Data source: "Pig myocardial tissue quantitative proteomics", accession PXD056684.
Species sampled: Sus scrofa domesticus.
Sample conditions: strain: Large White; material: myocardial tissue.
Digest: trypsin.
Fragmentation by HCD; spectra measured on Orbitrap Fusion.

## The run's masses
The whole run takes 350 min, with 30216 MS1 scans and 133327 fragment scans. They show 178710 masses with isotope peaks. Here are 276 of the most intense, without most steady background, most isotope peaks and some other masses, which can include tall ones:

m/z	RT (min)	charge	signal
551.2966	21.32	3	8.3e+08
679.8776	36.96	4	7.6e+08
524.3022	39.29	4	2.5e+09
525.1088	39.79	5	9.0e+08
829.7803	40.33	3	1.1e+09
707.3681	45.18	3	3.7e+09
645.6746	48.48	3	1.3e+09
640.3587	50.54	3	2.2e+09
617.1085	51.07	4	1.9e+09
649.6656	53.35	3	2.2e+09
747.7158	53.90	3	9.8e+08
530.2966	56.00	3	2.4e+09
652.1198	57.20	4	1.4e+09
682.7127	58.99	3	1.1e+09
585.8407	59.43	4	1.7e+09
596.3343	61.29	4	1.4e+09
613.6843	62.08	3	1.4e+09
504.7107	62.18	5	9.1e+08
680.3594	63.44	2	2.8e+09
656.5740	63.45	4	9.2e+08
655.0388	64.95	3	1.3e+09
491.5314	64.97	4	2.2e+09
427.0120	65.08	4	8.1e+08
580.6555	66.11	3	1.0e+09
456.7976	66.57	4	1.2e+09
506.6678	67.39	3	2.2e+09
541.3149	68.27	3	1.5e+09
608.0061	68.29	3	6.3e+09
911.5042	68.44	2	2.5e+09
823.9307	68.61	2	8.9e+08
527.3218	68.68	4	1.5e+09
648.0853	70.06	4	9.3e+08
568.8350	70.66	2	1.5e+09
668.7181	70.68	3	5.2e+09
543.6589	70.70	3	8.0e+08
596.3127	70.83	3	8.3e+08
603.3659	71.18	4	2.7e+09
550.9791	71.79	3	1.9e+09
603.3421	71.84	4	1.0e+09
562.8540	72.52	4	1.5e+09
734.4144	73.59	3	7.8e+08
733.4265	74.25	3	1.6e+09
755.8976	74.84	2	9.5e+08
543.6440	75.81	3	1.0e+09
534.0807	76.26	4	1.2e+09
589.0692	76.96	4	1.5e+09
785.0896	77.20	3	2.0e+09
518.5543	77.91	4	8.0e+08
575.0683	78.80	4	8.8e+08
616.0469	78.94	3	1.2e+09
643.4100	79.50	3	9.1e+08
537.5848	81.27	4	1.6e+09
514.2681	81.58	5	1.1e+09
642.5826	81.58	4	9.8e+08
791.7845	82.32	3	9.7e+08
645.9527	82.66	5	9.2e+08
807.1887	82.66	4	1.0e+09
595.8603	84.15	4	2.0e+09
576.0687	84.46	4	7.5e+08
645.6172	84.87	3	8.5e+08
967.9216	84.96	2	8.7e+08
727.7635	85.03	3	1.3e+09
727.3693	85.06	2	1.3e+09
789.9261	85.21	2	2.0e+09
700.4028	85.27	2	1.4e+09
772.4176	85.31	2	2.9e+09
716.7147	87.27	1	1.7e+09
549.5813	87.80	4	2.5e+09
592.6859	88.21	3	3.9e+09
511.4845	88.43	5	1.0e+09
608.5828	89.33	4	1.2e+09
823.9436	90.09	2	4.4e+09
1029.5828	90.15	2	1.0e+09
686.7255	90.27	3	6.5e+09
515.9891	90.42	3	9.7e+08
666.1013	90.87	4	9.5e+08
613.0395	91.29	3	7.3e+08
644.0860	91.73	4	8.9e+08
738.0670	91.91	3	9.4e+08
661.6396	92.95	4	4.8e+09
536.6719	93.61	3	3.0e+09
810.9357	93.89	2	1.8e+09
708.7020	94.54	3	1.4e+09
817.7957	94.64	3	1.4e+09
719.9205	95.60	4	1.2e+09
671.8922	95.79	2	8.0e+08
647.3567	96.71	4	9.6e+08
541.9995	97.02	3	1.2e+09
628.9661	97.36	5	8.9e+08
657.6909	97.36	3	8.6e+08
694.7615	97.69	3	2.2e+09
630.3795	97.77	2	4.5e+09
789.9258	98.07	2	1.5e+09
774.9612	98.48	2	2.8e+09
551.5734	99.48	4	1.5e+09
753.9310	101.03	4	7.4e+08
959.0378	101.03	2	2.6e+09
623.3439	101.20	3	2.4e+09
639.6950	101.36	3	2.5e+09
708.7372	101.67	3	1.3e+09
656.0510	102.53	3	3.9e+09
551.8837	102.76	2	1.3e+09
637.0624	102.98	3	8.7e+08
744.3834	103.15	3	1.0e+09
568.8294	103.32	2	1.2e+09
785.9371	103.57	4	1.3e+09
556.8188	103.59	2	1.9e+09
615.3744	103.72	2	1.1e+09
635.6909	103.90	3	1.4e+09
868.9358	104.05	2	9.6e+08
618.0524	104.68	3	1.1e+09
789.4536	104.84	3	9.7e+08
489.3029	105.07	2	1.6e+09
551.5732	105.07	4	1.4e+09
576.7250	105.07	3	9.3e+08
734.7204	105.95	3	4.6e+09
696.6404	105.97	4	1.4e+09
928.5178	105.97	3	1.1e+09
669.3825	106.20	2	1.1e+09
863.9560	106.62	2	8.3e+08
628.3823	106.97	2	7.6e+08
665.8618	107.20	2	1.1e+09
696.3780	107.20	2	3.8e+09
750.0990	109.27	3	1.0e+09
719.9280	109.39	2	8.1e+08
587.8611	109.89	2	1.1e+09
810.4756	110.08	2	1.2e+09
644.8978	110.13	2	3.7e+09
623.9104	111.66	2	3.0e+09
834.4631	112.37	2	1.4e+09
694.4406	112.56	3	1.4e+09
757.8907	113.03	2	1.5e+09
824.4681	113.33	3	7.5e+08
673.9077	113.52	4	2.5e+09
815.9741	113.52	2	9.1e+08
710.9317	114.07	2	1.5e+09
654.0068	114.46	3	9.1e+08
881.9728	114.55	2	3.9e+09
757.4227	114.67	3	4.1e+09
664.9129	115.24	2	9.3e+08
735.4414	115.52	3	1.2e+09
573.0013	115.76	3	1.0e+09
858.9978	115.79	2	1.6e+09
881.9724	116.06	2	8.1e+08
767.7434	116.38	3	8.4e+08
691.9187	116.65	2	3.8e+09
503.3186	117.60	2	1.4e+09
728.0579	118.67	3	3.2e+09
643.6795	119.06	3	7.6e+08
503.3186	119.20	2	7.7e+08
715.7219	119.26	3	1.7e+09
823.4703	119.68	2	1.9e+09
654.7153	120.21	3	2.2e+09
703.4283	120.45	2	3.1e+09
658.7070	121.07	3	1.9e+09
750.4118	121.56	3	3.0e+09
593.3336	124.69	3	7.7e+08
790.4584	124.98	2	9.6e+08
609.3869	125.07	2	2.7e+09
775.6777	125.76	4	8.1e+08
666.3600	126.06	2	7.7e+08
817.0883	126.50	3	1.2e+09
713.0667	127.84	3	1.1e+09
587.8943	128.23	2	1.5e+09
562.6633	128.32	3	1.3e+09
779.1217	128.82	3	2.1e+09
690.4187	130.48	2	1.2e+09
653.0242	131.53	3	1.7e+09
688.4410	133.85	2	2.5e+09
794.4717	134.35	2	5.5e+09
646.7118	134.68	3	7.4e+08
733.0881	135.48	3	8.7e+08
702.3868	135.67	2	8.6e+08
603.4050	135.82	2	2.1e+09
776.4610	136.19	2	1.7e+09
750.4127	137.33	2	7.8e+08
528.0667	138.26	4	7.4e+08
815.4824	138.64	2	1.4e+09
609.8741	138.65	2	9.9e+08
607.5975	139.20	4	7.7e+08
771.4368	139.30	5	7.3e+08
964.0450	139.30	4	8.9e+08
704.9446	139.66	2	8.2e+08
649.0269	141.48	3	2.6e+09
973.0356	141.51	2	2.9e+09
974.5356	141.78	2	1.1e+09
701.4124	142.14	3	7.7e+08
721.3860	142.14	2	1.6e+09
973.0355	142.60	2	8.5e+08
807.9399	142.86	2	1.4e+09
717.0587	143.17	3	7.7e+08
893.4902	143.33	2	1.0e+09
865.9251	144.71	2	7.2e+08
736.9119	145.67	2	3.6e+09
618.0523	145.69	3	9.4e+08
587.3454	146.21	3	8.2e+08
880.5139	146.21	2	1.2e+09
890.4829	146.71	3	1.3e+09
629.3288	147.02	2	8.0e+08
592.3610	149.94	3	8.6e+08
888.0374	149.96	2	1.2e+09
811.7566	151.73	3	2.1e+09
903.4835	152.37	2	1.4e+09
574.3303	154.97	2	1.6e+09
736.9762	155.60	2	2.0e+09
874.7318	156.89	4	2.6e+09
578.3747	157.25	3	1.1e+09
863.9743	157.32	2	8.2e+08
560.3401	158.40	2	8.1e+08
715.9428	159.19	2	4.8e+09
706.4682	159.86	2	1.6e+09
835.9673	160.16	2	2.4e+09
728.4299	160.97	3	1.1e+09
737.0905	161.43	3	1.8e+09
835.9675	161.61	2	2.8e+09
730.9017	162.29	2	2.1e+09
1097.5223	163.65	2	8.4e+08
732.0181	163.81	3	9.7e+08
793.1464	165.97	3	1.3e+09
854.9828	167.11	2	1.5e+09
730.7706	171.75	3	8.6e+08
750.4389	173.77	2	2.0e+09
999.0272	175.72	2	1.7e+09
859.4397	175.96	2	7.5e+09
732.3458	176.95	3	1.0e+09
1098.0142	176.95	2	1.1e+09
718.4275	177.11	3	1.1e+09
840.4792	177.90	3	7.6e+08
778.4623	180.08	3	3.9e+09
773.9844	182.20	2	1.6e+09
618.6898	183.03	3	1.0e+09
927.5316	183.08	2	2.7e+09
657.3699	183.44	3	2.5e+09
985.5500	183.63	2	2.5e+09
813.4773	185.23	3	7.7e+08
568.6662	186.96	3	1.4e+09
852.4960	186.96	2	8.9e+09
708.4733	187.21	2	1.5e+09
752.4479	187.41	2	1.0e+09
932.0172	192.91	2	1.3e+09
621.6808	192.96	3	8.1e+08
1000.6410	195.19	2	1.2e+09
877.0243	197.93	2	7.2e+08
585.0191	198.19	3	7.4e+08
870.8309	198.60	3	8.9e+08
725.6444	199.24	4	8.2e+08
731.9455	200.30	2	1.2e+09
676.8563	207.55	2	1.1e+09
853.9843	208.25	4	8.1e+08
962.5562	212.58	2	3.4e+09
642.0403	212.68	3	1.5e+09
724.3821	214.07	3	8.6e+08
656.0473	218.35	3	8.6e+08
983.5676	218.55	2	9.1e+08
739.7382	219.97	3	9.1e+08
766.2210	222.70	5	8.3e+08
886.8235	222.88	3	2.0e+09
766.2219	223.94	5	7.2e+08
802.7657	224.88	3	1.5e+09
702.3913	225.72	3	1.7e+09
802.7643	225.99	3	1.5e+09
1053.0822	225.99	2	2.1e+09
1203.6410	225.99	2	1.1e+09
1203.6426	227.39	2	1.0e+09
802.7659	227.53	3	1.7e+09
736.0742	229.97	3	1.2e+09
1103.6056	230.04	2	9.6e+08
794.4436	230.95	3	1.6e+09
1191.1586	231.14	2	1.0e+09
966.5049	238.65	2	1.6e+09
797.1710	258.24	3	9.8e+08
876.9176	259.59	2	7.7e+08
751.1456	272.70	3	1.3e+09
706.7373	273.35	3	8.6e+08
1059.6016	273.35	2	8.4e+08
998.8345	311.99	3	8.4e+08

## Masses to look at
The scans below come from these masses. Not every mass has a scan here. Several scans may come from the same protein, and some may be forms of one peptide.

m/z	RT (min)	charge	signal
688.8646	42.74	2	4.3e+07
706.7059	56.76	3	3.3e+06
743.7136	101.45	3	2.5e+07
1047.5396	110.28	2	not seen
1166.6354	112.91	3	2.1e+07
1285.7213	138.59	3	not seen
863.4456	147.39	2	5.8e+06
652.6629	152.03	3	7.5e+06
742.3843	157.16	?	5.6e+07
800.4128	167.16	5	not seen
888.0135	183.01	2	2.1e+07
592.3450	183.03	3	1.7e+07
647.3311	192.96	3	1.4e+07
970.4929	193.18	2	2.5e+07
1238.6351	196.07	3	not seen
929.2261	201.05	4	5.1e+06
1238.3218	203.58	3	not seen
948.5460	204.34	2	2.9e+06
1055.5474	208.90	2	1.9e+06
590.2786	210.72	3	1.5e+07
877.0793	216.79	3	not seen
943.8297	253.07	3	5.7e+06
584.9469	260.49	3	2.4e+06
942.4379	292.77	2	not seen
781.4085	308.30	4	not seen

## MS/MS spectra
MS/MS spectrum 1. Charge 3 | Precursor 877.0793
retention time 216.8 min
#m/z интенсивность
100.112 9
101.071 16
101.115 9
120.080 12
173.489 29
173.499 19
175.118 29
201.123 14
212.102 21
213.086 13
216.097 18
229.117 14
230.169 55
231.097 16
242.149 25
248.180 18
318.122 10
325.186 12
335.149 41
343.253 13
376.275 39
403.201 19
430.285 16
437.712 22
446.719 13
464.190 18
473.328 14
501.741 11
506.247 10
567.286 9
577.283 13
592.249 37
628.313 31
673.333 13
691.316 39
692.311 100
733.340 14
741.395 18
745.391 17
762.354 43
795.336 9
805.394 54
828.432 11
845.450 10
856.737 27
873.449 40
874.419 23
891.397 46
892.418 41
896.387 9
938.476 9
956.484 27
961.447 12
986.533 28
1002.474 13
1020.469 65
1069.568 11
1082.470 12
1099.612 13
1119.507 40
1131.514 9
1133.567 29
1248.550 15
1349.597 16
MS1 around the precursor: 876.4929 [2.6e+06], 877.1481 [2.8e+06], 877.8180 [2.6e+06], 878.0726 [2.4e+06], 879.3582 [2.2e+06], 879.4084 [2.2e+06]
Peptide call: [TMT6plex]-M[Oxidation]ESDLTQLQSEVEEAVQEC[Carbamidomethyl]R picked at isotope +3
Assignment confidence: 0.98
Peak annotations: 175.118 -> y1, 335.149 -> y2, 464.190 -> y3, 592.249 -> y4, 691.316 -> y5, 762.354 -> y6, 891.397 -> y7, 1119.507 -> y9, 1248.550 -> y10, 506.247 -> b2, 318.122 -> y2-NH3, 101.071 -> imm(Q), 230.169 -> whole tag

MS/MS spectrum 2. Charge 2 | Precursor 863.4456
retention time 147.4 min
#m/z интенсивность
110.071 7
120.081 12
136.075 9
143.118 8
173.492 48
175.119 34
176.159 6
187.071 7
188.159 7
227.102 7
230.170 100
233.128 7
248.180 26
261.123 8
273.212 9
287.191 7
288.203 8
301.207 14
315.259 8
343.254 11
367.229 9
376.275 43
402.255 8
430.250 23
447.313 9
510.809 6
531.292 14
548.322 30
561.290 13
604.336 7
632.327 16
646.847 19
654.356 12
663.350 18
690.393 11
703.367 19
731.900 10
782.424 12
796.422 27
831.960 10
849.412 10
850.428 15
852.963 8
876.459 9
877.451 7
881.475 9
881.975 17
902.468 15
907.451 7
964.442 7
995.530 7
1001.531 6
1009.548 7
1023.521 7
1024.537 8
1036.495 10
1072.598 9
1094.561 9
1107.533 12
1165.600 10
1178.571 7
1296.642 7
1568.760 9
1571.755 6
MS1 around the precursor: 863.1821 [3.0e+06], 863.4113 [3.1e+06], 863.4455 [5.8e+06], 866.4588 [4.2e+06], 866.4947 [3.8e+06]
Peptide call: [TMT6plex]-AEMAAFGEAAPYLR
Assignment confidence: 0.99
Peak annotations: 175.119 -> y1, 288.203 -> y2, 548.322 -> y4, 690.393 -> y6, 876.459 -> y8, 1023.521 -> y9, 1094.561 -> y10, 1165.600 -> y11, 1296.642 -> y12, 301.207 -> b1, 430.250 -> b2, 561.290 -> b3, 632.327 -> b4, 703.367 -> b5, 850.428 -> b6, 907.451 -> b7, 1036.495 -> b8, 1107.533 -> b9, 1178.571 -> b10, 531.292 -> y4-NH3, 273.212 -> a1, 402.255 -> a2, 604.336 -> a4, 120.081 -> imm(F), 136.075 -> imm(Y), 230.170 -> whole tag

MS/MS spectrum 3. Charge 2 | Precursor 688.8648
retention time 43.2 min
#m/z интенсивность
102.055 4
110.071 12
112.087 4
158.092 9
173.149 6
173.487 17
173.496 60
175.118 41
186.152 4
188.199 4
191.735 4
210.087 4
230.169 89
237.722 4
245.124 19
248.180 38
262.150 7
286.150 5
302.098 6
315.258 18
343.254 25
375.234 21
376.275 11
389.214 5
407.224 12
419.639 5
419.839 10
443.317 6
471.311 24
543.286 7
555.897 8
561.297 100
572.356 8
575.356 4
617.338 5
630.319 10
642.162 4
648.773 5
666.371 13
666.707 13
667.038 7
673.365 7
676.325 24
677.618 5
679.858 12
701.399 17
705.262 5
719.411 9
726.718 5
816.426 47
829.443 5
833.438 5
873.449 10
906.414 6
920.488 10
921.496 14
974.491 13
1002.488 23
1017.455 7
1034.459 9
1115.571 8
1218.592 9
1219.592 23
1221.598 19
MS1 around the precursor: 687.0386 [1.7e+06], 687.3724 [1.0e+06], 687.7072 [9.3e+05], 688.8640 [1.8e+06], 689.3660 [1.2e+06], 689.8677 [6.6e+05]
Peptide call: [TMT6plex]-LQTES[Formyl]GELSR
Assignment confidence: 0.90
Peak annotations: 175.118 -> y1, 262.150 -> y2, 375.234 -> y3, 561.297 -> y5, 676.325 -> y6, 906.414 -> y8, 343.254 -> b1, 471.311 -> b2, 572.356 -> b3, 701.399 -> b4, 816.426 -> b5, 873.449 -> b6, 1002.488 -> b7, 1115.571 -> b8, 158.092 -> y1-NH3, 245.124 -> y2-NH3, 543.286 -> y5-H2O, 1017.455 -> y9-NH3, 315.258 -> a1, 443.317 -> a2, 974.491 -> a7, 679.858 -> precursor-H2O(2+), 302.098 -> internal-ES[Formyl]G, 102.055 -> imm(E), 112.087 -> imm(R-NH3), 230.169 -> whole tag

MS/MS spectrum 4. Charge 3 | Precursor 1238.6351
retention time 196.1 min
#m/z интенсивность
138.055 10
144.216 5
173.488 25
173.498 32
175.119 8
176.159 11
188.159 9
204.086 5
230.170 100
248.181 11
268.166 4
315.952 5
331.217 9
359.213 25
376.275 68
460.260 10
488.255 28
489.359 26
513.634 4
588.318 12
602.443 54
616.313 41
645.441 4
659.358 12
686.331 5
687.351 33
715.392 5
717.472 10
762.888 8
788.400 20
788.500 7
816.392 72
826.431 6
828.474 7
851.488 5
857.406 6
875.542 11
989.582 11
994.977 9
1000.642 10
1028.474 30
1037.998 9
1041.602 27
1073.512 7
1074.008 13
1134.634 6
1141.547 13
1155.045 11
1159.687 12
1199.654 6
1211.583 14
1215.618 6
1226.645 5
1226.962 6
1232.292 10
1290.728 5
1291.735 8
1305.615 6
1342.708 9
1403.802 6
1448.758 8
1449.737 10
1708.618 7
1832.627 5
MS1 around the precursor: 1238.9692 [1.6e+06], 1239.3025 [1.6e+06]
Peptide call: [TMT6plex]-EEQAEPDGTEDADK[TMT6plex]SAYLM[Oxidation]GLNSADLLK[TMT6plex]
Assignment confidence: 0.85
Peak annotations: 376.275 -> y1, 489.359 -> y2, 602.443 -> y3, 717.472 -> y4, 788.500 -> y5, 875.542 -> y6, 989.582 -> y7, 1159.687 -> y9, 1449.737 -> y23(2+), 359.213 -> b1, 488.255 -> b2, 616.313 -> b3, 687.351 -> b4, 816.392 -> b5, 1028.474 -> b7, 331.217 -> a1, 460.260 -> a2, 588.318 -> a3, 659.358 -> a4, 788.400 -> a5, 230.170 -> whole tag

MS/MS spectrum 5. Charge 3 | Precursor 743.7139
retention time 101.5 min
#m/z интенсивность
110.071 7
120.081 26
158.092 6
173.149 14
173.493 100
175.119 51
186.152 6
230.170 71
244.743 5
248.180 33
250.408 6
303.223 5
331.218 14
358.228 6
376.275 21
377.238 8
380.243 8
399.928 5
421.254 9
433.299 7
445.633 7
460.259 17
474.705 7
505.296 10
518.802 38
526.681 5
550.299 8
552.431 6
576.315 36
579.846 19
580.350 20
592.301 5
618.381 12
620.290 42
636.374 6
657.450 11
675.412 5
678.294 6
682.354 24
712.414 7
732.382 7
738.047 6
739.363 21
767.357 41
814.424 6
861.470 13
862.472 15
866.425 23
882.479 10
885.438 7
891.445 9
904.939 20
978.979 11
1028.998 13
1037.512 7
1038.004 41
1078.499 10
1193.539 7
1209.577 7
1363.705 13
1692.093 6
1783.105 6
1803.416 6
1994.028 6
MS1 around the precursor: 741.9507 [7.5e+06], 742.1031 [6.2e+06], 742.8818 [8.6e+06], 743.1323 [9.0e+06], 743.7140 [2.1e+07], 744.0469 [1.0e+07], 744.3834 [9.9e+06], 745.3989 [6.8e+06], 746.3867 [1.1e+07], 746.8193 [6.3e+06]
Peptide call: [TMT6plex]-TEC[Carbamidomethyl]FVPDDK[TMT6plex]EEFVR
Assignment confidence: 0.99
Peak annotations: 175.119 -> y1, 421.254 -> y3, 550.299 -> y4, 518.802 -> y6(2+), 576.315 -> y7(2+), 1363.705 -> y9, 682.354 -> y9(2+), 885.438 -> y12(2+), 331.218 -> b1, 460.259 -> b2, 620.290 -> b3, 767.357 -> b4, 866.425 -> b5, 1078.499 -> b7, 1193.539 -> b8, 904.939 -> b11(2+), 158.092 -> y1-NH3, 303.223 -> a1, 739.363 -> a4, 120.081 -> imm(F), 230.170 -> whole tag

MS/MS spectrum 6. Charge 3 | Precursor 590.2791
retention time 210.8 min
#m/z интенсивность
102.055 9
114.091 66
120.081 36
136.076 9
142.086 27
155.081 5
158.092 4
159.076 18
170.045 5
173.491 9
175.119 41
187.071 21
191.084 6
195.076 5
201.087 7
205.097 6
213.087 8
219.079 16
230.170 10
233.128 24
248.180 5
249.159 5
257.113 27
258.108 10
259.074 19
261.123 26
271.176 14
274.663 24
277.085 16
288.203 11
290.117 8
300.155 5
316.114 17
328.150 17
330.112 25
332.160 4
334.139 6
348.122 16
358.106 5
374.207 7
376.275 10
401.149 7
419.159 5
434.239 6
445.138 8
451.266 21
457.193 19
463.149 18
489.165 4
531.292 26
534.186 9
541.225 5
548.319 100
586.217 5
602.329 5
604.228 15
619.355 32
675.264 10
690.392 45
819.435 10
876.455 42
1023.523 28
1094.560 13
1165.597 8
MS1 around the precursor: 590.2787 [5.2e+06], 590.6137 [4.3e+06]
Against scan 2, the neutral mass is about 42.94 Da heavier. Shared peaks include that scan's y1, y2, y4, y6, y8, y9, y10 and y11. Shifted by that mass: that scan's b3 to 604.228 (b5 here), b4 to 675.264 (b6 here).
Peptide call: [Acetyl]-VDAEM[Oxidation]AAFGEAAPYLR
Assignment confidence: 0.99
Peak annotations: 175.119 -> y1, 288.203 -> y2, 451.266 -> y3, 548.319 -> y4, 274.663 -> y4(2+), 619.355 -> y5, 690.392 -> y6, 819.435 -> y7, 876.455 -> y8, 1023.523 -> y9, 1094.560 -> y10, 1165.597 -> y11, 142.086 -> b1, 257.113 -> b2, 328.150 -> b3, 457.193 -> b4, 604.228 -> b5, 675.264 -> b6, 158.092 -> y1-NH3, 271.176 -> y2-NH3, 434.239 -> y3-NH3, 531.292 -> y4-NH3, 602.329 -> y5-NH3, 586.217 -> b5-H2O, 114.091 -> a1, 300.155 -> a3, 159.076 -> internal-DA-CO, 187.071 -> internal-DA, 191.084 -> internal-M[Oxidation]A-CO, 201.087 -> internal-AE, 205.097 -> internal-FG, 219.079 -> internal-M[Oxidation]A, 233.128 -> internal-PY-CO, 258.108 -> internal-GEA, 259.074 -> internal-EM[Oxidation]-H2O, 261.123 -> internal-PY, 277.085 -> internal-EM[Oxidation], 290.117 -> internal-M[Oxidation]AA, 316.114 -> internal-DAE, 330.112 -> internal-AEM[Oxidation]-H2O, 332.160 -> internal-APY, 334.139 -> internal-FGE, 348.122 -> internal-AEM[Oxidation], 374.207 -> internal-PYL, 419.159 -> internal-AEM[Oxidation]A, 463.149 -> internal-DAEM[Oxidation], 102.055 -> imm(E), 120.081 -> imm(F), 136.076 -> imm(Y)

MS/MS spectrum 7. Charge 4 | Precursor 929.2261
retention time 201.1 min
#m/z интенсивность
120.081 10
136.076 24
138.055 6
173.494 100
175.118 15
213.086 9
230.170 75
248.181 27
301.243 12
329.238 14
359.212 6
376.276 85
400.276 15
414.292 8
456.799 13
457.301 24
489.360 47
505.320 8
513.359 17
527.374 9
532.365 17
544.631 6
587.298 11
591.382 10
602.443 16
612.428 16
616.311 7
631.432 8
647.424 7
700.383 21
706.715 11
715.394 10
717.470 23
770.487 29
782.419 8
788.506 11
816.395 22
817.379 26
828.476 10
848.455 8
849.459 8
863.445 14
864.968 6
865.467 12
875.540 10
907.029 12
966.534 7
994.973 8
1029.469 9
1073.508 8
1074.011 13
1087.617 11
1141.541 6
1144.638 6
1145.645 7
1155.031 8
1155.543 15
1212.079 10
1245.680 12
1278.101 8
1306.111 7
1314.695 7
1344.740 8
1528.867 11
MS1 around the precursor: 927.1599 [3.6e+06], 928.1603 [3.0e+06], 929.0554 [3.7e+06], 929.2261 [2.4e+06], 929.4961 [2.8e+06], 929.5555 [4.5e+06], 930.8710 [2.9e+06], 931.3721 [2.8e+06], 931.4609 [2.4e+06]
The same neutral mass as scan 4, at another charge, but 5 min later. Shared peaks include that scan's b3, b5, y1, y2, y3, y4, y5 and y6.
Peptide call: [TMT6plex]-EEQAEPDGTEDADK[TMT6plex]SAYLM[Oxidation]GLNSADLLK[TMT6plex]
Assignment confidence: 0.90
Peak annotations: 376.276 -> y1, 489.360 -> y2, 602.443 -> y3, 717.470 -> y4, 788.506 -> y5, 875.540 -> y6, 359.212 -> b1, 616.311 -> b3, 816.395 -> b5, 1278.101 -> b19(2+), 136.076 -> imm(Y), 230.170 -> whole tag
Probable second peptide in the scan: [TMT6plex]-VALVTASTDGIGLAIAR (2+), giving 175.118 -> y1, 400.276 -> b2, 513.359 -> b3, 612.428 -> b4, 770.487 -> y8, 1087.617 -> b9, 1144.638 -> b10, 1245.680 -> y13, 1344.740 -> y14, 1528.867 -> y16

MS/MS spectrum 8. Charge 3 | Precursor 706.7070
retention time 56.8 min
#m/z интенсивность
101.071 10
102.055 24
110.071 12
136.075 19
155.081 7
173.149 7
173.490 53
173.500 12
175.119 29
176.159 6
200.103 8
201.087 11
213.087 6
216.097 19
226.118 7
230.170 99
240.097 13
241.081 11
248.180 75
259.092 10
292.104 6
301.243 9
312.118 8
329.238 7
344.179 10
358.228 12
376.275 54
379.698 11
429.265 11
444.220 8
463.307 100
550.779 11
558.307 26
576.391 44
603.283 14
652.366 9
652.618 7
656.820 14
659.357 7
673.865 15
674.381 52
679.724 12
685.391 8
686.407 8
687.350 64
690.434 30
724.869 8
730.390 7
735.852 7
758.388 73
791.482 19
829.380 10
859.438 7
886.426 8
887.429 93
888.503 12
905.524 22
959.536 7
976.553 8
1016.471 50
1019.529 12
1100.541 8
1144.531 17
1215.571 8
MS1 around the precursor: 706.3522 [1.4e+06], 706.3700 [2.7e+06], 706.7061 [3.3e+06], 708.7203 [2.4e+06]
Peptide call: [TMT6plex]-QAEEAEEQSNANLVK[TMT6plex]
Assignment confidence: 0.99
Peak annotations: 376.275 -> y1, 358.228 -> b1, 429.265 -> b2, 558.307 -> b3, 687.350 -> b4, 758.388 -> b5, 887.429 -> b6, 1016.471 -> b7, 1144.531 -> b8, 659.357 -> a4, 730.390 -> a5, 859.438 -> a6, 101.071 -> imm(Q), 102.055 -> imm(E), 230.170 -> whole tag

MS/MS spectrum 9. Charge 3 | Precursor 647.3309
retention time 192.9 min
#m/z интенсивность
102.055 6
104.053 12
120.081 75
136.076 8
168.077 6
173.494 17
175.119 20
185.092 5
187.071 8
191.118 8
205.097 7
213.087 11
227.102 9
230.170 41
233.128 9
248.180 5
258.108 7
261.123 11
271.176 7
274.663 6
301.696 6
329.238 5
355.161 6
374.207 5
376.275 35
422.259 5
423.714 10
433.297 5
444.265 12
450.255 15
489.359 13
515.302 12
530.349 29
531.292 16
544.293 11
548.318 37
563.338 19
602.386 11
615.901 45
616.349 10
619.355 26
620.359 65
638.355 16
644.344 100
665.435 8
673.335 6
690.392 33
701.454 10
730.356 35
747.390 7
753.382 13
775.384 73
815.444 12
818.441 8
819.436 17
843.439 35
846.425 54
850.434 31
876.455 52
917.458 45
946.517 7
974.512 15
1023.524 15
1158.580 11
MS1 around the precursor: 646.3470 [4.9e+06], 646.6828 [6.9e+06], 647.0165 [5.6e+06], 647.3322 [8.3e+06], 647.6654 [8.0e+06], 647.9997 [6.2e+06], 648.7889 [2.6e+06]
Compared with scan 2, this peptide measures about 214.09 Da heavier. Shared peaks include scan 2's y1, y4, y6, y8 and y9. Shifted by that mass: that scan's b1 to 515.302 (b3 here), b2 to 644.344 (b4 here), b3 to 775.384 (b5 here), b4 to 846.425 (b6 here), b5 to 917.458 (b7 here).
Peptide call: [TMT6plex]-VDAEMAAFGEAAPYLR
Assignment confidence: 0.99
Peak annotations: 175.119 -> y1, 548.318 -> y4, 274.663 -> y4(2+), 619.355 -> y5, 690.392 -> y6, 819.436 -> y7, 876.455 -> y8, 1023.524 -> y9, 329.238 -> b1, 444.265 -> b2, 515.302 -> b3, 644.344 -> b4, 775.384 -> b5, 846.425 -> b6, 917.458 -> b7, 271.176 -> y2-NH3, 531.292 -> y4-NH3, 616.349 -> a4, 747.390 -> a5, 187.071 -> internal-DA, 205.097 -> internal-FG, 233.128 -> internal-PY-CO, 258.108 -> internal-GEA, 261.123 -> internal-PY, 374.207 -> internal-PYL, 102.055 -> imm(E), 104.053 -> imm(M), 120.081 -> imm(F), 136.076 -> imm(Y), 230.170 -> whole tag

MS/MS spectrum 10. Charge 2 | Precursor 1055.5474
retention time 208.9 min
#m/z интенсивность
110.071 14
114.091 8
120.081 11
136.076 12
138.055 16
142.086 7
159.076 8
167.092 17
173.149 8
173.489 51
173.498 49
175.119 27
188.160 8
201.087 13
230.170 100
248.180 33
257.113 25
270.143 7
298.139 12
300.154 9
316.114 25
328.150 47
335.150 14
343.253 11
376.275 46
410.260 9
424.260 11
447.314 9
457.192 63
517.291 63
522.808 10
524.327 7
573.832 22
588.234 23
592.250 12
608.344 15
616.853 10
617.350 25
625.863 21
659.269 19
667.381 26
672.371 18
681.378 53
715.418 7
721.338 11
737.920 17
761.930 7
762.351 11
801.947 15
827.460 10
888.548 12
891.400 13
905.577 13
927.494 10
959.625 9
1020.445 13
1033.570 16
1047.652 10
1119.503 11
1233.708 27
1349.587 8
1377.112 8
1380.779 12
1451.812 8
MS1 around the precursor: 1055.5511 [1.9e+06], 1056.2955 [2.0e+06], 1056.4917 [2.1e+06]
Against scan 6, the neutral mass is about 341.26 Da heavier. Shared peaks include scan 6's b1, b2, b3 and b4.
Peptide call: [Acetyl]-VDAEMAAFGEAAPYLRK[TMT6plex]
Assignment confidence: 0.99
Peak annotations: 376.275 -> y1, 905.577 -> y5, 1047.652 -> y7, 1233.708 -> y9, 1380.779 -> y10, 1451.812 -> y11, 761.930 -> y12(2+), 827.460 -> y13(2+), 927.494 -> y15(2+), 142.086 -> b1, 257.113 -> b2, 328.150 -> b3, 457.192 -> b4, 588.234 -> b5, 659.269 -> b6, 888.548 -> y5-NH3, 114.091 -> a1, 300.154 -> a3, 316.114 -> internal-DAE, 120.081 -> imm(F), 136.076 -> imm(Y), 230.170 -> whole tag

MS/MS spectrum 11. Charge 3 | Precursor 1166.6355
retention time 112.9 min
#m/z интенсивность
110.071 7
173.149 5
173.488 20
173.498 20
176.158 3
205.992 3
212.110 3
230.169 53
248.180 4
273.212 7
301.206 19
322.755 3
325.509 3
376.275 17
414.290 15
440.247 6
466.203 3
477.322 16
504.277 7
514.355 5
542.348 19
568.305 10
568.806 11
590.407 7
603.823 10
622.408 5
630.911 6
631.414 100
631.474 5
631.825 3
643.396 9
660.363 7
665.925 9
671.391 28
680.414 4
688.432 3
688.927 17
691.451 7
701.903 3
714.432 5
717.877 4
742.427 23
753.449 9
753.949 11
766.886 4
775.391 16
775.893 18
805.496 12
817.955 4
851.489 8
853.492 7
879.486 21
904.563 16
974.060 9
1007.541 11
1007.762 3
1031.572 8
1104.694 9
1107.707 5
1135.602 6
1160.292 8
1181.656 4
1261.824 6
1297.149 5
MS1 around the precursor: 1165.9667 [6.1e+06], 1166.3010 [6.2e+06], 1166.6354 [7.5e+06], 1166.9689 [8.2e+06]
Peptide call: [TMT6plex]-ALQEAHQQTLDDLQAEEDK[TMT6plex]VNSLSK[TMT6plex]
Assignment confidence: 0.90
Peak annotations: 376.275 -> y1, 301.206 -> b1, 414.290 -> b2, 542.348 -> b3, 671.391 -> b4, 742.427 -> b5, 879.486 -> b6, 440.247 -> b6(2+), 1007.541 -> b7, 504.277 -> b7(2+), 1135.602 -> b8, 568.305 -> b8(2+), 273.212 -> a1, 514.355 -> a3, 643.396 -> a4, 714.432 -> a5, 851.489 -> a6, 466.203 -> internal-QEAH, 110.071 -> imm(H), 230.169 -> whole tag, 568.806 -> b8(2+) 13C

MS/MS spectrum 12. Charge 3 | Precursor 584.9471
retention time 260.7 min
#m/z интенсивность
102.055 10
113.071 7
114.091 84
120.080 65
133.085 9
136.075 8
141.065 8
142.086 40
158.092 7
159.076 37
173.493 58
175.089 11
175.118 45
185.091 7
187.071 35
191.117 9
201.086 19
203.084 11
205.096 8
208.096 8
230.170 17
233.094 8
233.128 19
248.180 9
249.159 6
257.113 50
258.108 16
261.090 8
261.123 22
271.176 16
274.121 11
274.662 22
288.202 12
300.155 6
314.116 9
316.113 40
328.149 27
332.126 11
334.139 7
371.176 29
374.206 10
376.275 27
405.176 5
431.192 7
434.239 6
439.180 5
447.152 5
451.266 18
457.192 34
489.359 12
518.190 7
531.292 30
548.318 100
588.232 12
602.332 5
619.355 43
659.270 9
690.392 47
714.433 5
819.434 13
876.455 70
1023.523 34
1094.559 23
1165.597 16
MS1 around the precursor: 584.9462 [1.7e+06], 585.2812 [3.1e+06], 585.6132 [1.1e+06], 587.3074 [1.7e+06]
Against scan 6, this peptide measures about 16.00 Da lighter. The peaks in common include scan 6's y4(2+), y5, y6, y7, y8, y9, y10 and y11. Shifted by that mass: scan 6's b5 to 588.232, b6 to 659.270.
Peptide call: [Acetyl]-VDAEMAAFGEAAPYLR
Assignment confidence: 0.99
Peak annotations: 175.118 -> y1, 288.202 -> y2, 451.266 -> y3, 548.318 -> y4, 274.662 -> y4(2+), 619.355 -> y5, 690.392 -> y6, 819.434 -> y7, 876.455 -> y8, 1023.523 -> y9, 1094.559 -> y10, 1165.597 -> y11, 142.086 -> b1, 257.113 -> b2, 328.149 -> b3, 457.192 -> b4, 588.232 -> b5, 659.270 -> b6, 158.092 -> y1-NH3, 271.176 -> y2-NH3, 434.239 -> y3-NH3, 531.292 -> y4-NH3, 602.332 -> y5-NH3, 439.180 -> b4-H2O, 114.091 -> a1, 300.155 -> a3, 159.076 -> internal-DA-CO, 175.089 -> internal-MA-CO, 187.071 -> internal-DA, 201.086 -> internal-AE, 203.084 -> internal-MA, 205.096 -> internal-FG, 233.094 -> internal-EM-CO, 233.128 -> internal-PY-CO, 258.108 -> internal-GEA, 261.090 -> internal-EM, 261.123 -> internal-PY, 274.121 -> internal-MAA, 314.116 -> internal-AEM-H2O, 316.113 -> internal-DAE, 332.126 -> internal-AEM, 334.139 -> internal-FGE, 374.206 -> internal-PYL, 405.176 -> internal-AFGE, 447.152 -> internal-DAEM, 102.055 -> imm(E), 120.080 -> imm(F), 136.075 -> imm(Y)

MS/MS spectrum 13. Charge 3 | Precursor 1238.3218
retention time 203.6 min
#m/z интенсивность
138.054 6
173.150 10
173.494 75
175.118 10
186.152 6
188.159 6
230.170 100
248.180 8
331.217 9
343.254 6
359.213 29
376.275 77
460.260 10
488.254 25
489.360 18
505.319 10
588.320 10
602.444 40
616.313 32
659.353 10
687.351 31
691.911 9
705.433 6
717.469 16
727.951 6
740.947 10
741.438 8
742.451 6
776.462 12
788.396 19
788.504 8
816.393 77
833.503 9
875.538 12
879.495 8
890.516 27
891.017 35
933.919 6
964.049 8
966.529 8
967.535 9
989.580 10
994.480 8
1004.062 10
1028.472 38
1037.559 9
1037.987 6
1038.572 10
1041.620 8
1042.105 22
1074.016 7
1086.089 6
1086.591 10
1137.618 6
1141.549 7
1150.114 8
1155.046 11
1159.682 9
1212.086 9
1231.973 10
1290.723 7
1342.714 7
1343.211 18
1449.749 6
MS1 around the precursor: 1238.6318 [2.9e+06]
Peptide call: [TMT6plex]-EEQAEPDGTEVADK[TMT6plex]TAYLMGLNSSDLLK[TMT6plex] picked at isotope +1
Assignment confidence: 0.80
Competing matches: [TMT6plex]-EEQAEPDGTEVADK[TMT6plex]TAYLMGLN[Deamidated]SSDLLK[TMT6plex] (0.05)
A deamidated peptide is hard to tell from a heavier isotope of the unmodified one.
Peak annotations for the leading candidate: 376.275 -> y1, 489.360 -> y2, 602.444 -> y3, 717.469 -> y4, 359.213 -> b1, 488.254 -> b2, 616.313 -> b3, 687.351 -> b4, 816.393 -> b5, 1028.472 -> b7, 331.217 -> a1, 460.260 -> a2, 588.320 -> a3, 659.353 -> a4, 788.396 -> a5, 1231.973 -> precursor-H2O(3+), 230.170 -> whole tag

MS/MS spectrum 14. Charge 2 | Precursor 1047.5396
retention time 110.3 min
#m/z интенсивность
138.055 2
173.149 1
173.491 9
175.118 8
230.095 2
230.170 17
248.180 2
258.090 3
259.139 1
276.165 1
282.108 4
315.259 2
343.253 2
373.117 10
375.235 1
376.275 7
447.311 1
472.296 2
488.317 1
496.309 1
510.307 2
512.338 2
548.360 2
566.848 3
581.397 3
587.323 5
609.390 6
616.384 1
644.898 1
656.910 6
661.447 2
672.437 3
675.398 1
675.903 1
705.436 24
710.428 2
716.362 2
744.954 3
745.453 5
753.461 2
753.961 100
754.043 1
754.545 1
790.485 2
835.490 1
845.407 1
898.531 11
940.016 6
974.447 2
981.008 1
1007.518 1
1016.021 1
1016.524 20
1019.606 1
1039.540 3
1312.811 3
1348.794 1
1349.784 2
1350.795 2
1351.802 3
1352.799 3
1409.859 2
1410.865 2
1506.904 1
Peptide call: [TMT6plex]-LEEEEEMNAELTAK[TMT6plex]
Assignment confidence: 0.90
Peak annotations: 376.275 -> y1, 447.311 -> y2, 548.360 -> y3, 661.447 -> y4, 790.485 -> y5, 343.253 -> b1, 472.296 -> b2, 315.259 -> a1, 230.170 -> whole tag

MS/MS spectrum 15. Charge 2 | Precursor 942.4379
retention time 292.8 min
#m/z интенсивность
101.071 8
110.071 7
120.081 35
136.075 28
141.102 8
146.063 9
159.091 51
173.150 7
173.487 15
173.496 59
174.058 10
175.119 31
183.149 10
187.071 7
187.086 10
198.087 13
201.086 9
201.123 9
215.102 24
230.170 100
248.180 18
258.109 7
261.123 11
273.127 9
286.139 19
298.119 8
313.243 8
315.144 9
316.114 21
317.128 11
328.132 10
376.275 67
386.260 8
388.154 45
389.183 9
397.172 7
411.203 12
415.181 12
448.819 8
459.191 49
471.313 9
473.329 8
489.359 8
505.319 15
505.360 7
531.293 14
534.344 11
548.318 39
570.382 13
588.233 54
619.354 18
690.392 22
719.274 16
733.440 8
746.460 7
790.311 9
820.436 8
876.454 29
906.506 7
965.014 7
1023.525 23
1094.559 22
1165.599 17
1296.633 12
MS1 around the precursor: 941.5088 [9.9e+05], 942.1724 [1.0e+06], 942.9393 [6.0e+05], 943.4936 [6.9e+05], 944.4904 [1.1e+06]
Against scan 12, the neutral mass is about 131.04 Da heavier. The peaks in common include scan 12's y1, y4, y5, y6, y8, y9, y10 and y11. Moved by the same mass: scan 12's b1 to 273.127 (b2 here), b2 to 388.154 (b3 here), b3 to 459.191 (b4 here), b4 to 588.233 (b5 here), b5 to 719.274 (b6 here).
Peptide call: [Acetyl]-MVDAEMAAFGEAAPYLR
Assignment confidence: 0.99
Peak annotations: 175.119 -> y1, 548.318 -> y4, 619.354 -> y5, 690.392 -> y6, 876.454 -> y8, 1023.525 -> y9, 1094.559 -> y10, 1165.599 -> y11, 1296.633 -> y12, 174.058 -> b1, 273.127 -> b2, 388.154 -> b3, 459.191 -> b4, 588.233 -> b5, 719.274 -> b6, 790.311 -> b7, 531.293 -> y4-NH3, 146.063 -> a1, 187.071 -> internal-DA, 201.086 -> internal-AE, 215.102 -> internal-VD, 258.109 -> internal-GEA, 261.123 -> internal-PY, 286.139 -> internal-VDA, 316.114 -> internal-DAE, 415.181 -> internal-VDAE, 120.081 -> imm(F), 136.075 -> imm(Y)

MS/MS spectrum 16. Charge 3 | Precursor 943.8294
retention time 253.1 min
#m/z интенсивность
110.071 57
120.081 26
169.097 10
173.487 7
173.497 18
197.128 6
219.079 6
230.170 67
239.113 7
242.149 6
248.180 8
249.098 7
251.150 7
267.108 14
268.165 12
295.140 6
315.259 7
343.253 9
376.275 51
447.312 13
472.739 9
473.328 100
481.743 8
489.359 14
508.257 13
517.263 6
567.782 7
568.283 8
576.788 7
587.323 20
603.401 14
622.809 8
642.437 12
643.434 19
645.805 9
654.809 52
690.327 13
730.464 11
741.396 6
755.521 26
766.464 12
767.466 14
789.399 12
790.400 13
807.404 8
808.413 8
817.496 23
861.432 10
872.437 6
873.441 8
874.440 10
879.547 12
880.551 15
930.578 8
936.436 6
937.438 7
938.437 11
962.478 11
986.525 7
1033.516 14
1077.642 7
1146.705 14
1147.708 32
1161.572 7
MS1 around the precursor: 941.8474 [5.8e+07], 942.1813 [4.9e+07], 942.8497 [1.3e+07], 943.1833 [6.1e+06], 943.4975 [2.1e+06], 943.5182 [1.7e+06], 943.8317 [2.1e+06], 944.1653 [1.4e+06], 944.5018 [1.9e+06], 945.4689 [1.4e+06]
Peptide call: [TMT6plex]-IEDMAM[Oxidation]MPHLHEPAVLYNLK[TMT6plex] picked at isotope +3
Assignment confidence: 0.90
Competing matches: [TMT6plex]-IEDM[Oxidation]AMMPHLHEPAVLYNLK[TMT6plex] picked at isotope +3 (0.05)
Same sequence; the site is what is uncertain.
Peak annotations for the leading candidate: 376.275 -> y1, 489.359 -> y2, 603.401 -> y3, 766.464 -> y4, 879.547 -> y5, 1146.705 -> y8, 343.253 -> b1, 587.323 -> b3, 789.399 -> b5, 936.436 -> b6, 872.437 -> b6-CH4SO, 315.259 -> a1, 268.165 -> internal-PAV, 110.071 -> imm(H), 230.170 -> whole tag, 767.466 -> y4 13C, 790.400 -> b5 13C, 873.441 -> b6-CH4SO 13C, 874.440 -> b6-CH4SO 13C2, 880.551 -> y5 13C, 937.438 -> b6 13C, 938.437 -> b6 13C2, 1147.708 -> y8 13C

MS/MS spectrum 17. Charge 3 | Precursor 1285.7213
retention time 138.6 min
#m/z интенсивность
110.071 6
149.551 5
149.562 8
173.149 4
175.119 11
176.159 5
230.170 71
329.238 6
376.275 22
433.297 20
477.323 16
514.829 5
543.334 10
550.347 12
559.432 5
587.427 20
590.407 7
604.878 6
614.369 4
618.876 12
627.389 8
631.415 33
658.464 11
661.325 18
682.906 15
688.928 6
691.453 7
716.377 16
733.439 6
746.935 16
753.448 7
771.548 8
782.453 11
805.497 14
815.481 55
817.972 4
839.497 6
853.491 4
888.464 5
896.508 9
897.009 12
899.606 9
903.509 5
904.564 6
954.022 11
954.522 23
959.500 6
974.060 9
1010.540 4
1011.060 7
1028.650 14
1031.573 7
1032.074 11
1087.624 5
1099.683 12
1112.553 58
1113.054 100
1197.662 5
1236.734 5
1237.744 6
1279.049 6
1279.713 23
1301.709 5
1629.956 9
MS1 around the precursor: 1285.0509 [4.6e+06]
Against scan 11, the neutral mass is about 357.26 Da heavier. Recurring here: that scan's y1. Shifted by that mass: scan 11's b1 to 658.464 (b2 here), b2 to 771.548 (b3 here), b3 to 899.606 (b4 here), b4 to 1028.650 (b5 here), b5 to 1099.683 (b6 here).
Peptide call: [TMT6plex]-K[TMT6plex]ALQEAHQQTLDDLQAEEDK[TMT6plex]VNSLSK[TMT6plex]
Assignment confidence: 0.90
Peak annotations: 376.275 -> y1, 903.509 -> y12(2+), 587.427 -> b1, 658.464 -> b2, 771.548 -> b3, 899.606 -> b4, 1028.650 -> b5, 514.829 -> b5(2+), 1099.683 -> b6, 550.347 -> b6(2+), 1236.734 -> b7, 618.876 -> b7(2+), 682.906 -> b8(2+), 746.935 -> b9(2+), 559.432 -> a1, 1279.713 -> precursor-H2O(3+), 110.071 -> imm(H), 230.170 -> whole tag, 1237.744 -> b7 13C

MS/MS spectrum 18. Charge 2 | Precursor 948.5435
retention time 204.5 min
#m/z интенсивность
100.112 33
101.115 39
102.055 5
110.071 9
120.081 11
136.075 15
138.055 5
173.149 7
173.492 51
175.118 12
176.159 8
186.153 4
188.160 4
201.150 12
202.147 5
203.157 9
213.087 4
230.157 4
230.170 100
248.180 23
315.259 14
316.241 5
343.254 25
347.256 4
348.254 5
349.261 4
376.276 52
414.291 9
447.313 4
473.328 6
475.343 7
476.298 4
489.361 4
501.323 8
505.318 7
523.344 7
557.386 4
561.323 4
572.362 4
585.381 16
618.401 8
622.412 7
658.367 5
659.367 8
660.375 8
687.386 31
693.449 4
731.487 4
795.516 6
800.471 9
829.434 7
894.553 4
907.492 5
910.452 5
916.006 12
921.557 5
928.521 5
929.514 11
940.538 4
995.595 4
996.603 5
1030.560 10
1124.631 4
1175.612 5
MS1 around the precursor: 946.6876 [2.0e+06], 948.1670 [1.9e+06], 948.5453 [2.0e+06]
Peptide call: [TMT6plex]-LASADIDSYLLEK[TMT6plex]
Assignment confidence: 0.99
Peak annotations: 376.276 -> y1, 505.318 -> y2, 618.401 -> y3, 731.487 -> y4, 894.553 -> y5, 343.254 -> b1, 414.291 -> b2, 501.323 -> b3, 572.362 -> b4, 687.386 -> b5, 800.471 -> b6, 315.259 -> a1, 473.328 -> a3, 102.055 -> imm(E), 136.075 -> imm(Y), 230.170 -> whole tag

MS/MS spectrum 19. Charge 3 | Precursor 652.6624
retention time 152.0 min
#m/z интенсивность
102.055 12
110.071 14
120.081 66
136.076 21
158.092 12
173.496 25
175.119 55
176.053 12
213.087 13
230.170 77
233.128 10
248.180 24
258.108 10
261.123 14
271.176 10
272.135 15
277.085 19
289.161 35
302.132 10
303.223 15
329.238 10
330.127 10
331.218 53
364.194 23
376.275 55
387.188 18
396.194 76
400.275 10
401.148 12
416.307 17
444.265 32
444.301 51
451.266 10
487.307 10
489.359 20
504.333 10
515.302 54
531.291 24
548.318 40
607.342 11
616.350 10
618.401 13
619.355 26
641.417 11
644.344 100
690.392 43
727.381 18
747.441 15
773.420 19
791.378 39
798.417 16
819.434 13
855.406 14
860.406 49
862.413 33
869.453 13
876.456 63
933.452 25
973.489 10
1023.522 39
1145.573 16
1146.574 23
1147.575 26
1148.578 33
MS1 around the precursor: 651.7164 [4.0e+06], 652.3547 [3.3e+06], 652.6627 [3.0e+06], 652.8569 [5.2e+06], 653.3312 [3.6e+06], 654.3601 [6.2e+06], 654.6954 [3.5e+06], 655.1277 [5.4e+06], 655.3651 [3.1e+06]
Against scan 9, the neutral mass is about 15.99 Da heavier. Shared peaks include that scan's b4, y1, y4, y5, y6, y7, y8 and y9. Shifted by that mass: that scan's b5 to 791.378, b6 to 862.413, b7 to 933.452.
Peptide call: [TMT6plex]-VDAEM[Oxidation]AAFGEAAPYLR
Assignment confidence: 0.99
Peak annotations: 175.119 -> y1, 451.266 -> y3, 548.318 -> y4, 619.355 -> y5, 690.392 -> y6, 819.434 -> y7, 876.456 -> y8, 1023.522 -> y9, 329.238 -> b1, 444.265 -> b2, 515.302 -> b3, 644.344 -> b4, 791.378 -> b5, 862.413 -> b6, 933.452 -> b7, 158.092 -> y1-NH3, 271.176 -> y2-NH3, 531.291 -> y4-NH3, 1148.578 -> y11-NH3, 727.381 -> b5-CH4SO, 798.417 -> b6-CH4SO, 869.453 -> b7-CH4SO, 487.307 -> a3, 616.350 -> a4, 233.128 -> internal-PY-CO, 258.108 -> internal-GEA, 261.123 -> internal-PY, 277.085 -> internal-EM[Oxidation], 102.055 -> imm(E), 120.081 -> imm(F), 136.076 -> imm(Y), 230.170 -> whole tag

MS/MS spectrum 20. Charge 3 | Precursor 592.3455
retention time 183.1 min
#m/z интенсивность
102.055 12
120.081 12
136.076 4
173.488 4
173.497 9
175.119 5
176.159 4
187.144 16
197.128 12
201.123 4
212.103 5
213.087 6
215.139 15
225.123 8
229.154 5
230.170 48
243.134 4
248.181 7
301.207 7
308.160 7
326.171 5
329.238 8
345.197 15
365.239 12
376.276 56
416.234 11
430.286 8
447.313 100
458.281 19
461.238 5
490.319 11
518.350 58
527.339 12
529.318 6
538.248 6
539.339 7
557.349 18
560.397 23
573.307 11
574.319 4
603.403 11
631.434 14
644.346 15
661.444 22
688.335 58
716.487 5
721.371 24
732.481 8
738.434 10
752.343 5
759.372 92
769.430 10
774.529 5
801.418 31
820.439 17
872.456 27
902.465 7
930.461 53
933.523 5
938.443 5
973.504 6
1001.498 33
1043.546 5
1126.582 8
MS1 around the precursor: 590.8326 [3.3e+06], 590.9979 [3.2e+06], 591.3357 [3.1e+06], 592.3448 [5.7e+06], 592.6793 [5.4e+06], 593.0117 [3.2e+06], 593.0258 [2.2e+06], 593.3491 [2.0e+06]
Peptide call: [TMT6plex]-DIDDLELTLAK[TMT6plex]A
Assignment confidence: 0.99
Peak annotations: 447.313 -> y2, 518.350 -> y3, 631.434 -> y4, 732.481 -> y5, 345.197 -> b1, 458.281 -> b2, 573.307 -> b3, 688.335 -> b4, 801.418 -> b5, 930.461 -> b6, 1043.546 -> b7, 1126.582 -> b8-H2O, 430.286 -> a2, 902.465 -> a6, 102.055 -> imm(E), 230.170 -> whole tag

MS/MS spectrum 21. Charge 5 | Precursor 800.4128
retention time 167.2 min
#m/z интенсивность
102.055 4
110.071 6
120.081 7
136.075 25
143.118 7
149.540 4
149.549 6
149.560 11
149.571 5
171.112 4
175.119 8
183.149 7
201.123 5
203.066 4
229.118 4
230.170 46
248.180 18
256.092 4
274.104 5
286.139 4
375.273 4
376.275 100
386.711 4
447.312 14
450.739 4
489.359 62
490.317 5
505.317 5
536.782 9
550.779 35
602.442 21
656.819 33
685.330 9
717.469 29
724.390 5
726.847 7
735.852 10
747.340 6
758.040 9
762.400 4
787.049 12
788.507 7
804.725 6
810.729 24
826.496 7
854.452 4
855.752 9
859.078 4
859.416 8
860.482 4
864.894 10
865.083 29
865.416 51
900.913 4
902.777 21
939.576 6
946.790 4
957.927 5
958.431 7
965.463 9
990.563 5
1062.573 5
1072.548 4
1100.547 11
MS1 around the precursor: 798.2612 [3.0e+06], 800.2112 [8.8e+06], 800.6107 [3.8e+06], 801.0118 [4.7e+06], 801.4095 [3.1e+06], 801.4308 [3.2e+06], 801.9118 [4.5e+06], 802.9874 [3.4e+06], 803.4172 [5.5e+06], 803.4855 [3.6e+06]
Against scan 4, this peptide measures about 284.14 Da heavier. Recurring here: that scan's y1, y2, y3, y4 and y5. Moved by the same mass: scan 4's b5 to 1100.547 (b7 here).
Peptide call: [TMT6plex]-QREEQAEPDGTEDADK[TMT6plex]SAYLM[Oxidation]GLNSADLLK[TMT6plex]
Assignment confidence: 0.90
Peak annotations: 376.275 -> y1, 489.359 -> y2, 602.442 -> y3, 717.469 -> y4, 788.507 -> y5, 386.711 -> b4(2+), 450.739 -> b5(2+), 1100.547 -> b7, 550.779 -> b7(2+), 656.819 -> b9(2+), 685.330 -> b10(2+), 735.852 -> b11(2+), 726.847 -> b11-H2O(2+), 143.118 -> internal-GL-CO, 171.112 -> internal-GL, 201.123 -> internal-DL-CO, 229.118 -> internal-DL, 256.092 -> internal-DGT-H2O, 274.104 -> internal-DGT, 102.055 -> imm(E), 136.075 -> imm(Y), 230.170 -> whole tag

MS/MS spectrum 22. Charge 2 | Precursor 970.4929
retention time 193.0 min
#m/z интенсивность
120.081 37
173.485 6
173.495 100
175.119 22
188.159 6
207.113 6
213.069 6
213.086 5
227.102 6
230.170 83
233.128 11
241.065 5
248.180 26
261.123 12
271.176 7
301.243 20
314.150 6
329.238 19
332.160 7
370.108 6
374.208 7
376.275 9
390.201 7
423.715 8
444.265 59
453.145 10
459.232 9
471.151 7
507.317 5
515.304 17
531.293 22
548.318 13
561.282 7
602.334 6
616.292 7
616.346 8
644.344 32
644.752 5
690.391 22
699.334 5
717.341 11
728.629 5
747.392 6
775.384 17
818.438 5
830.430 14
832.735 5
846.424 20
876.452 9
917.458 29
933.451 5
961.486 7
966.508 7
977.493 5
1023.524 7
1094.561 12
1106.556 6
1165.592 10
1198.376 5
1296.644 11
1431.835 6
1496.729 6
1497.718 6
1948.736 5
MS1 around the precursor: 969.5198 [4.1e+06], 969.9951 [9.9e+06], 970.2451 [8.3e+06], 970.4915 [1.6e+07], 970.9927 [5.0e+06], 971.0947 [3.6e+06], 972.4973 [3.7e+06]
The same neutral mass as scan 9, at another charge and at about the same time. Recurring here: that scan's b5, b6, b7, y1, y4, y6, y8 and y9.
Peptide call: [TMT6plex]-VDAEMAAFGEAAPYLR
Assignment confidence: 0.99
Peak annotations: 175.119 -> y1, 548.318 -> y4, 690.391 -> y6, 876.452 -> y8, 1023.524 -> y9, 1094.561 -> y10, 1165.592 -> y11, 1296.644 -> y12, 1496.729 -> y14, 329.238 -> b1, 444.265 -> b2, 515.304 -> b3, 644.344 -> b4, 775.384 -> b5, 846.424 -> b6, 917.458 -> b7, 271.176 -> y2-NH3, 531.293 -> y4-NH3, 602.334 -> y5-NH3, 301.243 -> a1, 616.346 -> a4, 747.392 -> a5, 961.486 -> precursor-H2O(2+), 233.128 -> internal-PY-CO, 261.123 -> internal-PY, 332.160 -> internal-APY, 374.208 -> internal-PYL, 120.081 -> imm(F), 230.170 -> whole tag

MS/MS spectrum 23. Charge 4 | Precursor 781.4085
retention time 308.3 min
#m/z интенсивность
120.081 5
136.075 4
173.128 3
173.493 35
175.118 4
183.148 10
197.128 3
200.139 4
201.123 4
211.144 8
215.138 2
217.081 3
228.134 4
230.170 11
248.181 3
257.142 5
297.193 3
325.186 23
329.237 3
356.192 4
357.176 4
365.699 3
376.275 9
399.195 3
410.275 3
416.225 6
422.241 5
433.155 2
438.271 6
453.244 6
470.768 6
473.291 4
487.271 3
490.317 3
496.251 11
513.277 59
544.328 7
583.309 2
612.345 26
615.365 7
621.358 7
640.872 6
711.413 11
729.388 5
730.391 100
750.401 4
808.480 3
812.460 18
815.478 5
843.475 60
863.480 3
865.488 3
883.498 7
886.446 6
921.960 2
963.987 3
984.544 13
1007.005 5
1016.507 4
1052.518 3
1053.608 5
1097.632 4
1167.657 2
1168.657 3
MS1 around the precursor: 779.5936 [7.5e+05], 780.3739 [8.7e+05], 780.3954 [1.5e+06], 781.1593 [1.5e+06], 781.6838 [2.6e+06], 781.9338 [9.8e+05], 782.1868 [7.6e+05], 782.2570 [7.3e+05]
Peptide call: [TMT6plex]-ELEEISERLEEAGGASSVQIEM[Oxidation]NK[TMT6plex]
Assignment confidence: 0.90
Peak annotations: 376.275 -> y1, 490.317 -> y2, 730.391 -> b4, 843.475 -> b5, 729.388 -> b10(2+), 886.446 -> b14(2+), 921.960 -> b15(2+), 473.291 -> y2-NH3, 815.478 -> y5-CH4SO, 230.170 -> whole tag
Probable second peptide in the scan: [TMT6plex]-VGSAADIPINISETDLSLLTATVVPPSGR (4+), giving 175.118 -> y1, 416.225 -> y4, 513.277 -> y5, 544.328 -> b4, 612.345 -> y6, 615.365 -> b5, 711.413 -> y7, 812.460 -> y8, 883.498 -> y9, 984.544 -> y10, 1053.608 -> b9, 1097.632 -> y11, 1167.657 -> b10

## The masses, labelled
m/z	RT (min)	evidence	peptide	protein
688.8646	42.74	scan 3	[TMT6plex]-LQTES[Formyl]GELSR	a variant or close relative of MYH7
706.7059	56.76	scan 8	[TMT6plex]-QAEEAEEQSNANLVK[TMT6plex]	a variant or close relative of MYH7
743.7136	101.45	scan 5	[TMT6plex]-TEC[Carbamidomethyl]FVPDDK[TMT6plex]EEFVR	a variant or close relative of MYH7
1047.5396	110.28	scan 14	[TMT6plex]-LEEEEEMNAELTAK[TMT6plex]	a variant or close relative of MYH7
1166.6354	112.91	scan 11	[TMT6plex]-ALQEAHQQTLDDLQAEEDK[TMT6plex]VNSLSK[TMT6plex]	a variant or close relative of MYH7
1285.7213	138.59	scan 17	[TMT6plex]-K[TMT6plex]ALQEAHQQTLDDLQAEEDK[TMT6plex]VNSLSK[TMT6plex]	a variant or close relative of MYH7
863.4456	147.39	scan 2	[TMT6plex]-AEMAAFGEAAPYLR	MYH7
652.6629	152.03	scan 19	[TMT6plex]-VDAEM[Oxidation]AAFGEAAPYLR	MYH7
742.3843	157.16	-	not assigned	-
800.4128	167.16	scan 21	[TMT6plex]-QREEQAEPDGTEDADK[TMT6plex]SAYLM[Oxidation]GLNSADLLK[TMT6plex]	a variant or close relative of MYH7
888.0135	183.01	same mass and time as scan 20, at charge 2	[TMT6plex]-DIDDLELTLAK[TMT6plex]A	a variant or close relative of MYH7
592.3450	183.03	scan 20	[TMT6plex]-DIDDLELTLAK[TMT6plex]A	a variant or close relative of MYH7
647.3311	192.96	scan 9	[TMT6plex]-VDAEMAAFGEAAPYLR	MYH7
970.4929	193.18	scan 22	[TMT6plex]-VDAEMAAFGEAAPYLR	MYH7
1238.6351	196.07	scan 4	[TMT6plex]-EEQAEPDGTEDADK[TMT6plex]SAYLM[Oxidation]GLNSADLLK[TMT6plex]	a variant or close relative of MYH7
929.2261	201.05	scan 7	[TMT6plex]-EEQAEPDGTEDADK[TMT6plex]SAYLM[Oxidation]GLNSADLLK[TMT6plex]	a variant or close relative of MYH7
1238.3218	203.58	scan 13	[TMT6plex]-EEQAEPDGTEVADK[TMT6plex]TAYLMGLNSSDLLK[TMT6plex] picked at isotope +1 (uncertain)	a variant or close relative of MYH7
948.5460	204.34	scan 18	[TMT6plex]-LASADIDSYLLEK[TMT6plex]	a variant or close relative of MYH7
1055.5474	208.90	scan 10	[Acetyl]-VDAEMAAFGEAAPYLRK[TMT6plex]	MYH7
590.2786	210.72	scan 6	[Acetyl]-VDAEM[Oxidation]AAFGEAAPYLR	MYH7
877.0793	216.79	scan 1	[TMT6plex]-M[Oxidation]ESDLTQLQSEVEEAVQEC[Carbamidomethyl]R picked at isotope +3	a variant or close relative of MYH7
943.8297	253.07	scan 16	[TMT6plex]-IEDMAM[Oxidation]MPHLHEPAVLYNLK[TMT6plex] picked at isotope +3 (site uncertain)	a variant or close relative of MYH7
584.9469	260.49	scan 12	[Acetyl]-VDAEMAAFGEAAPYLR	MYH7
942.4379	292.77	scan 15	[Acetyl]-MVDAEMAAFGEAAPYLR	MYH7
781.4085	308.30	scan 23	[TMT6plex]-ELEEISERLEEAGGASSVQIEM[Oxidation]NK[TMT6plex]	a variant or close relative of MYH7

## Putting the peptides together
- Scans 1, 2, 3, 4, 5, 6, 7, 8, 9, 10, 11, 12, 13, 14, 15, 16, 17, 18, 19, 20, 21, 22 and 23: 18 peptides of Myosin-7 (MYH7, P79293) or of its close relatives.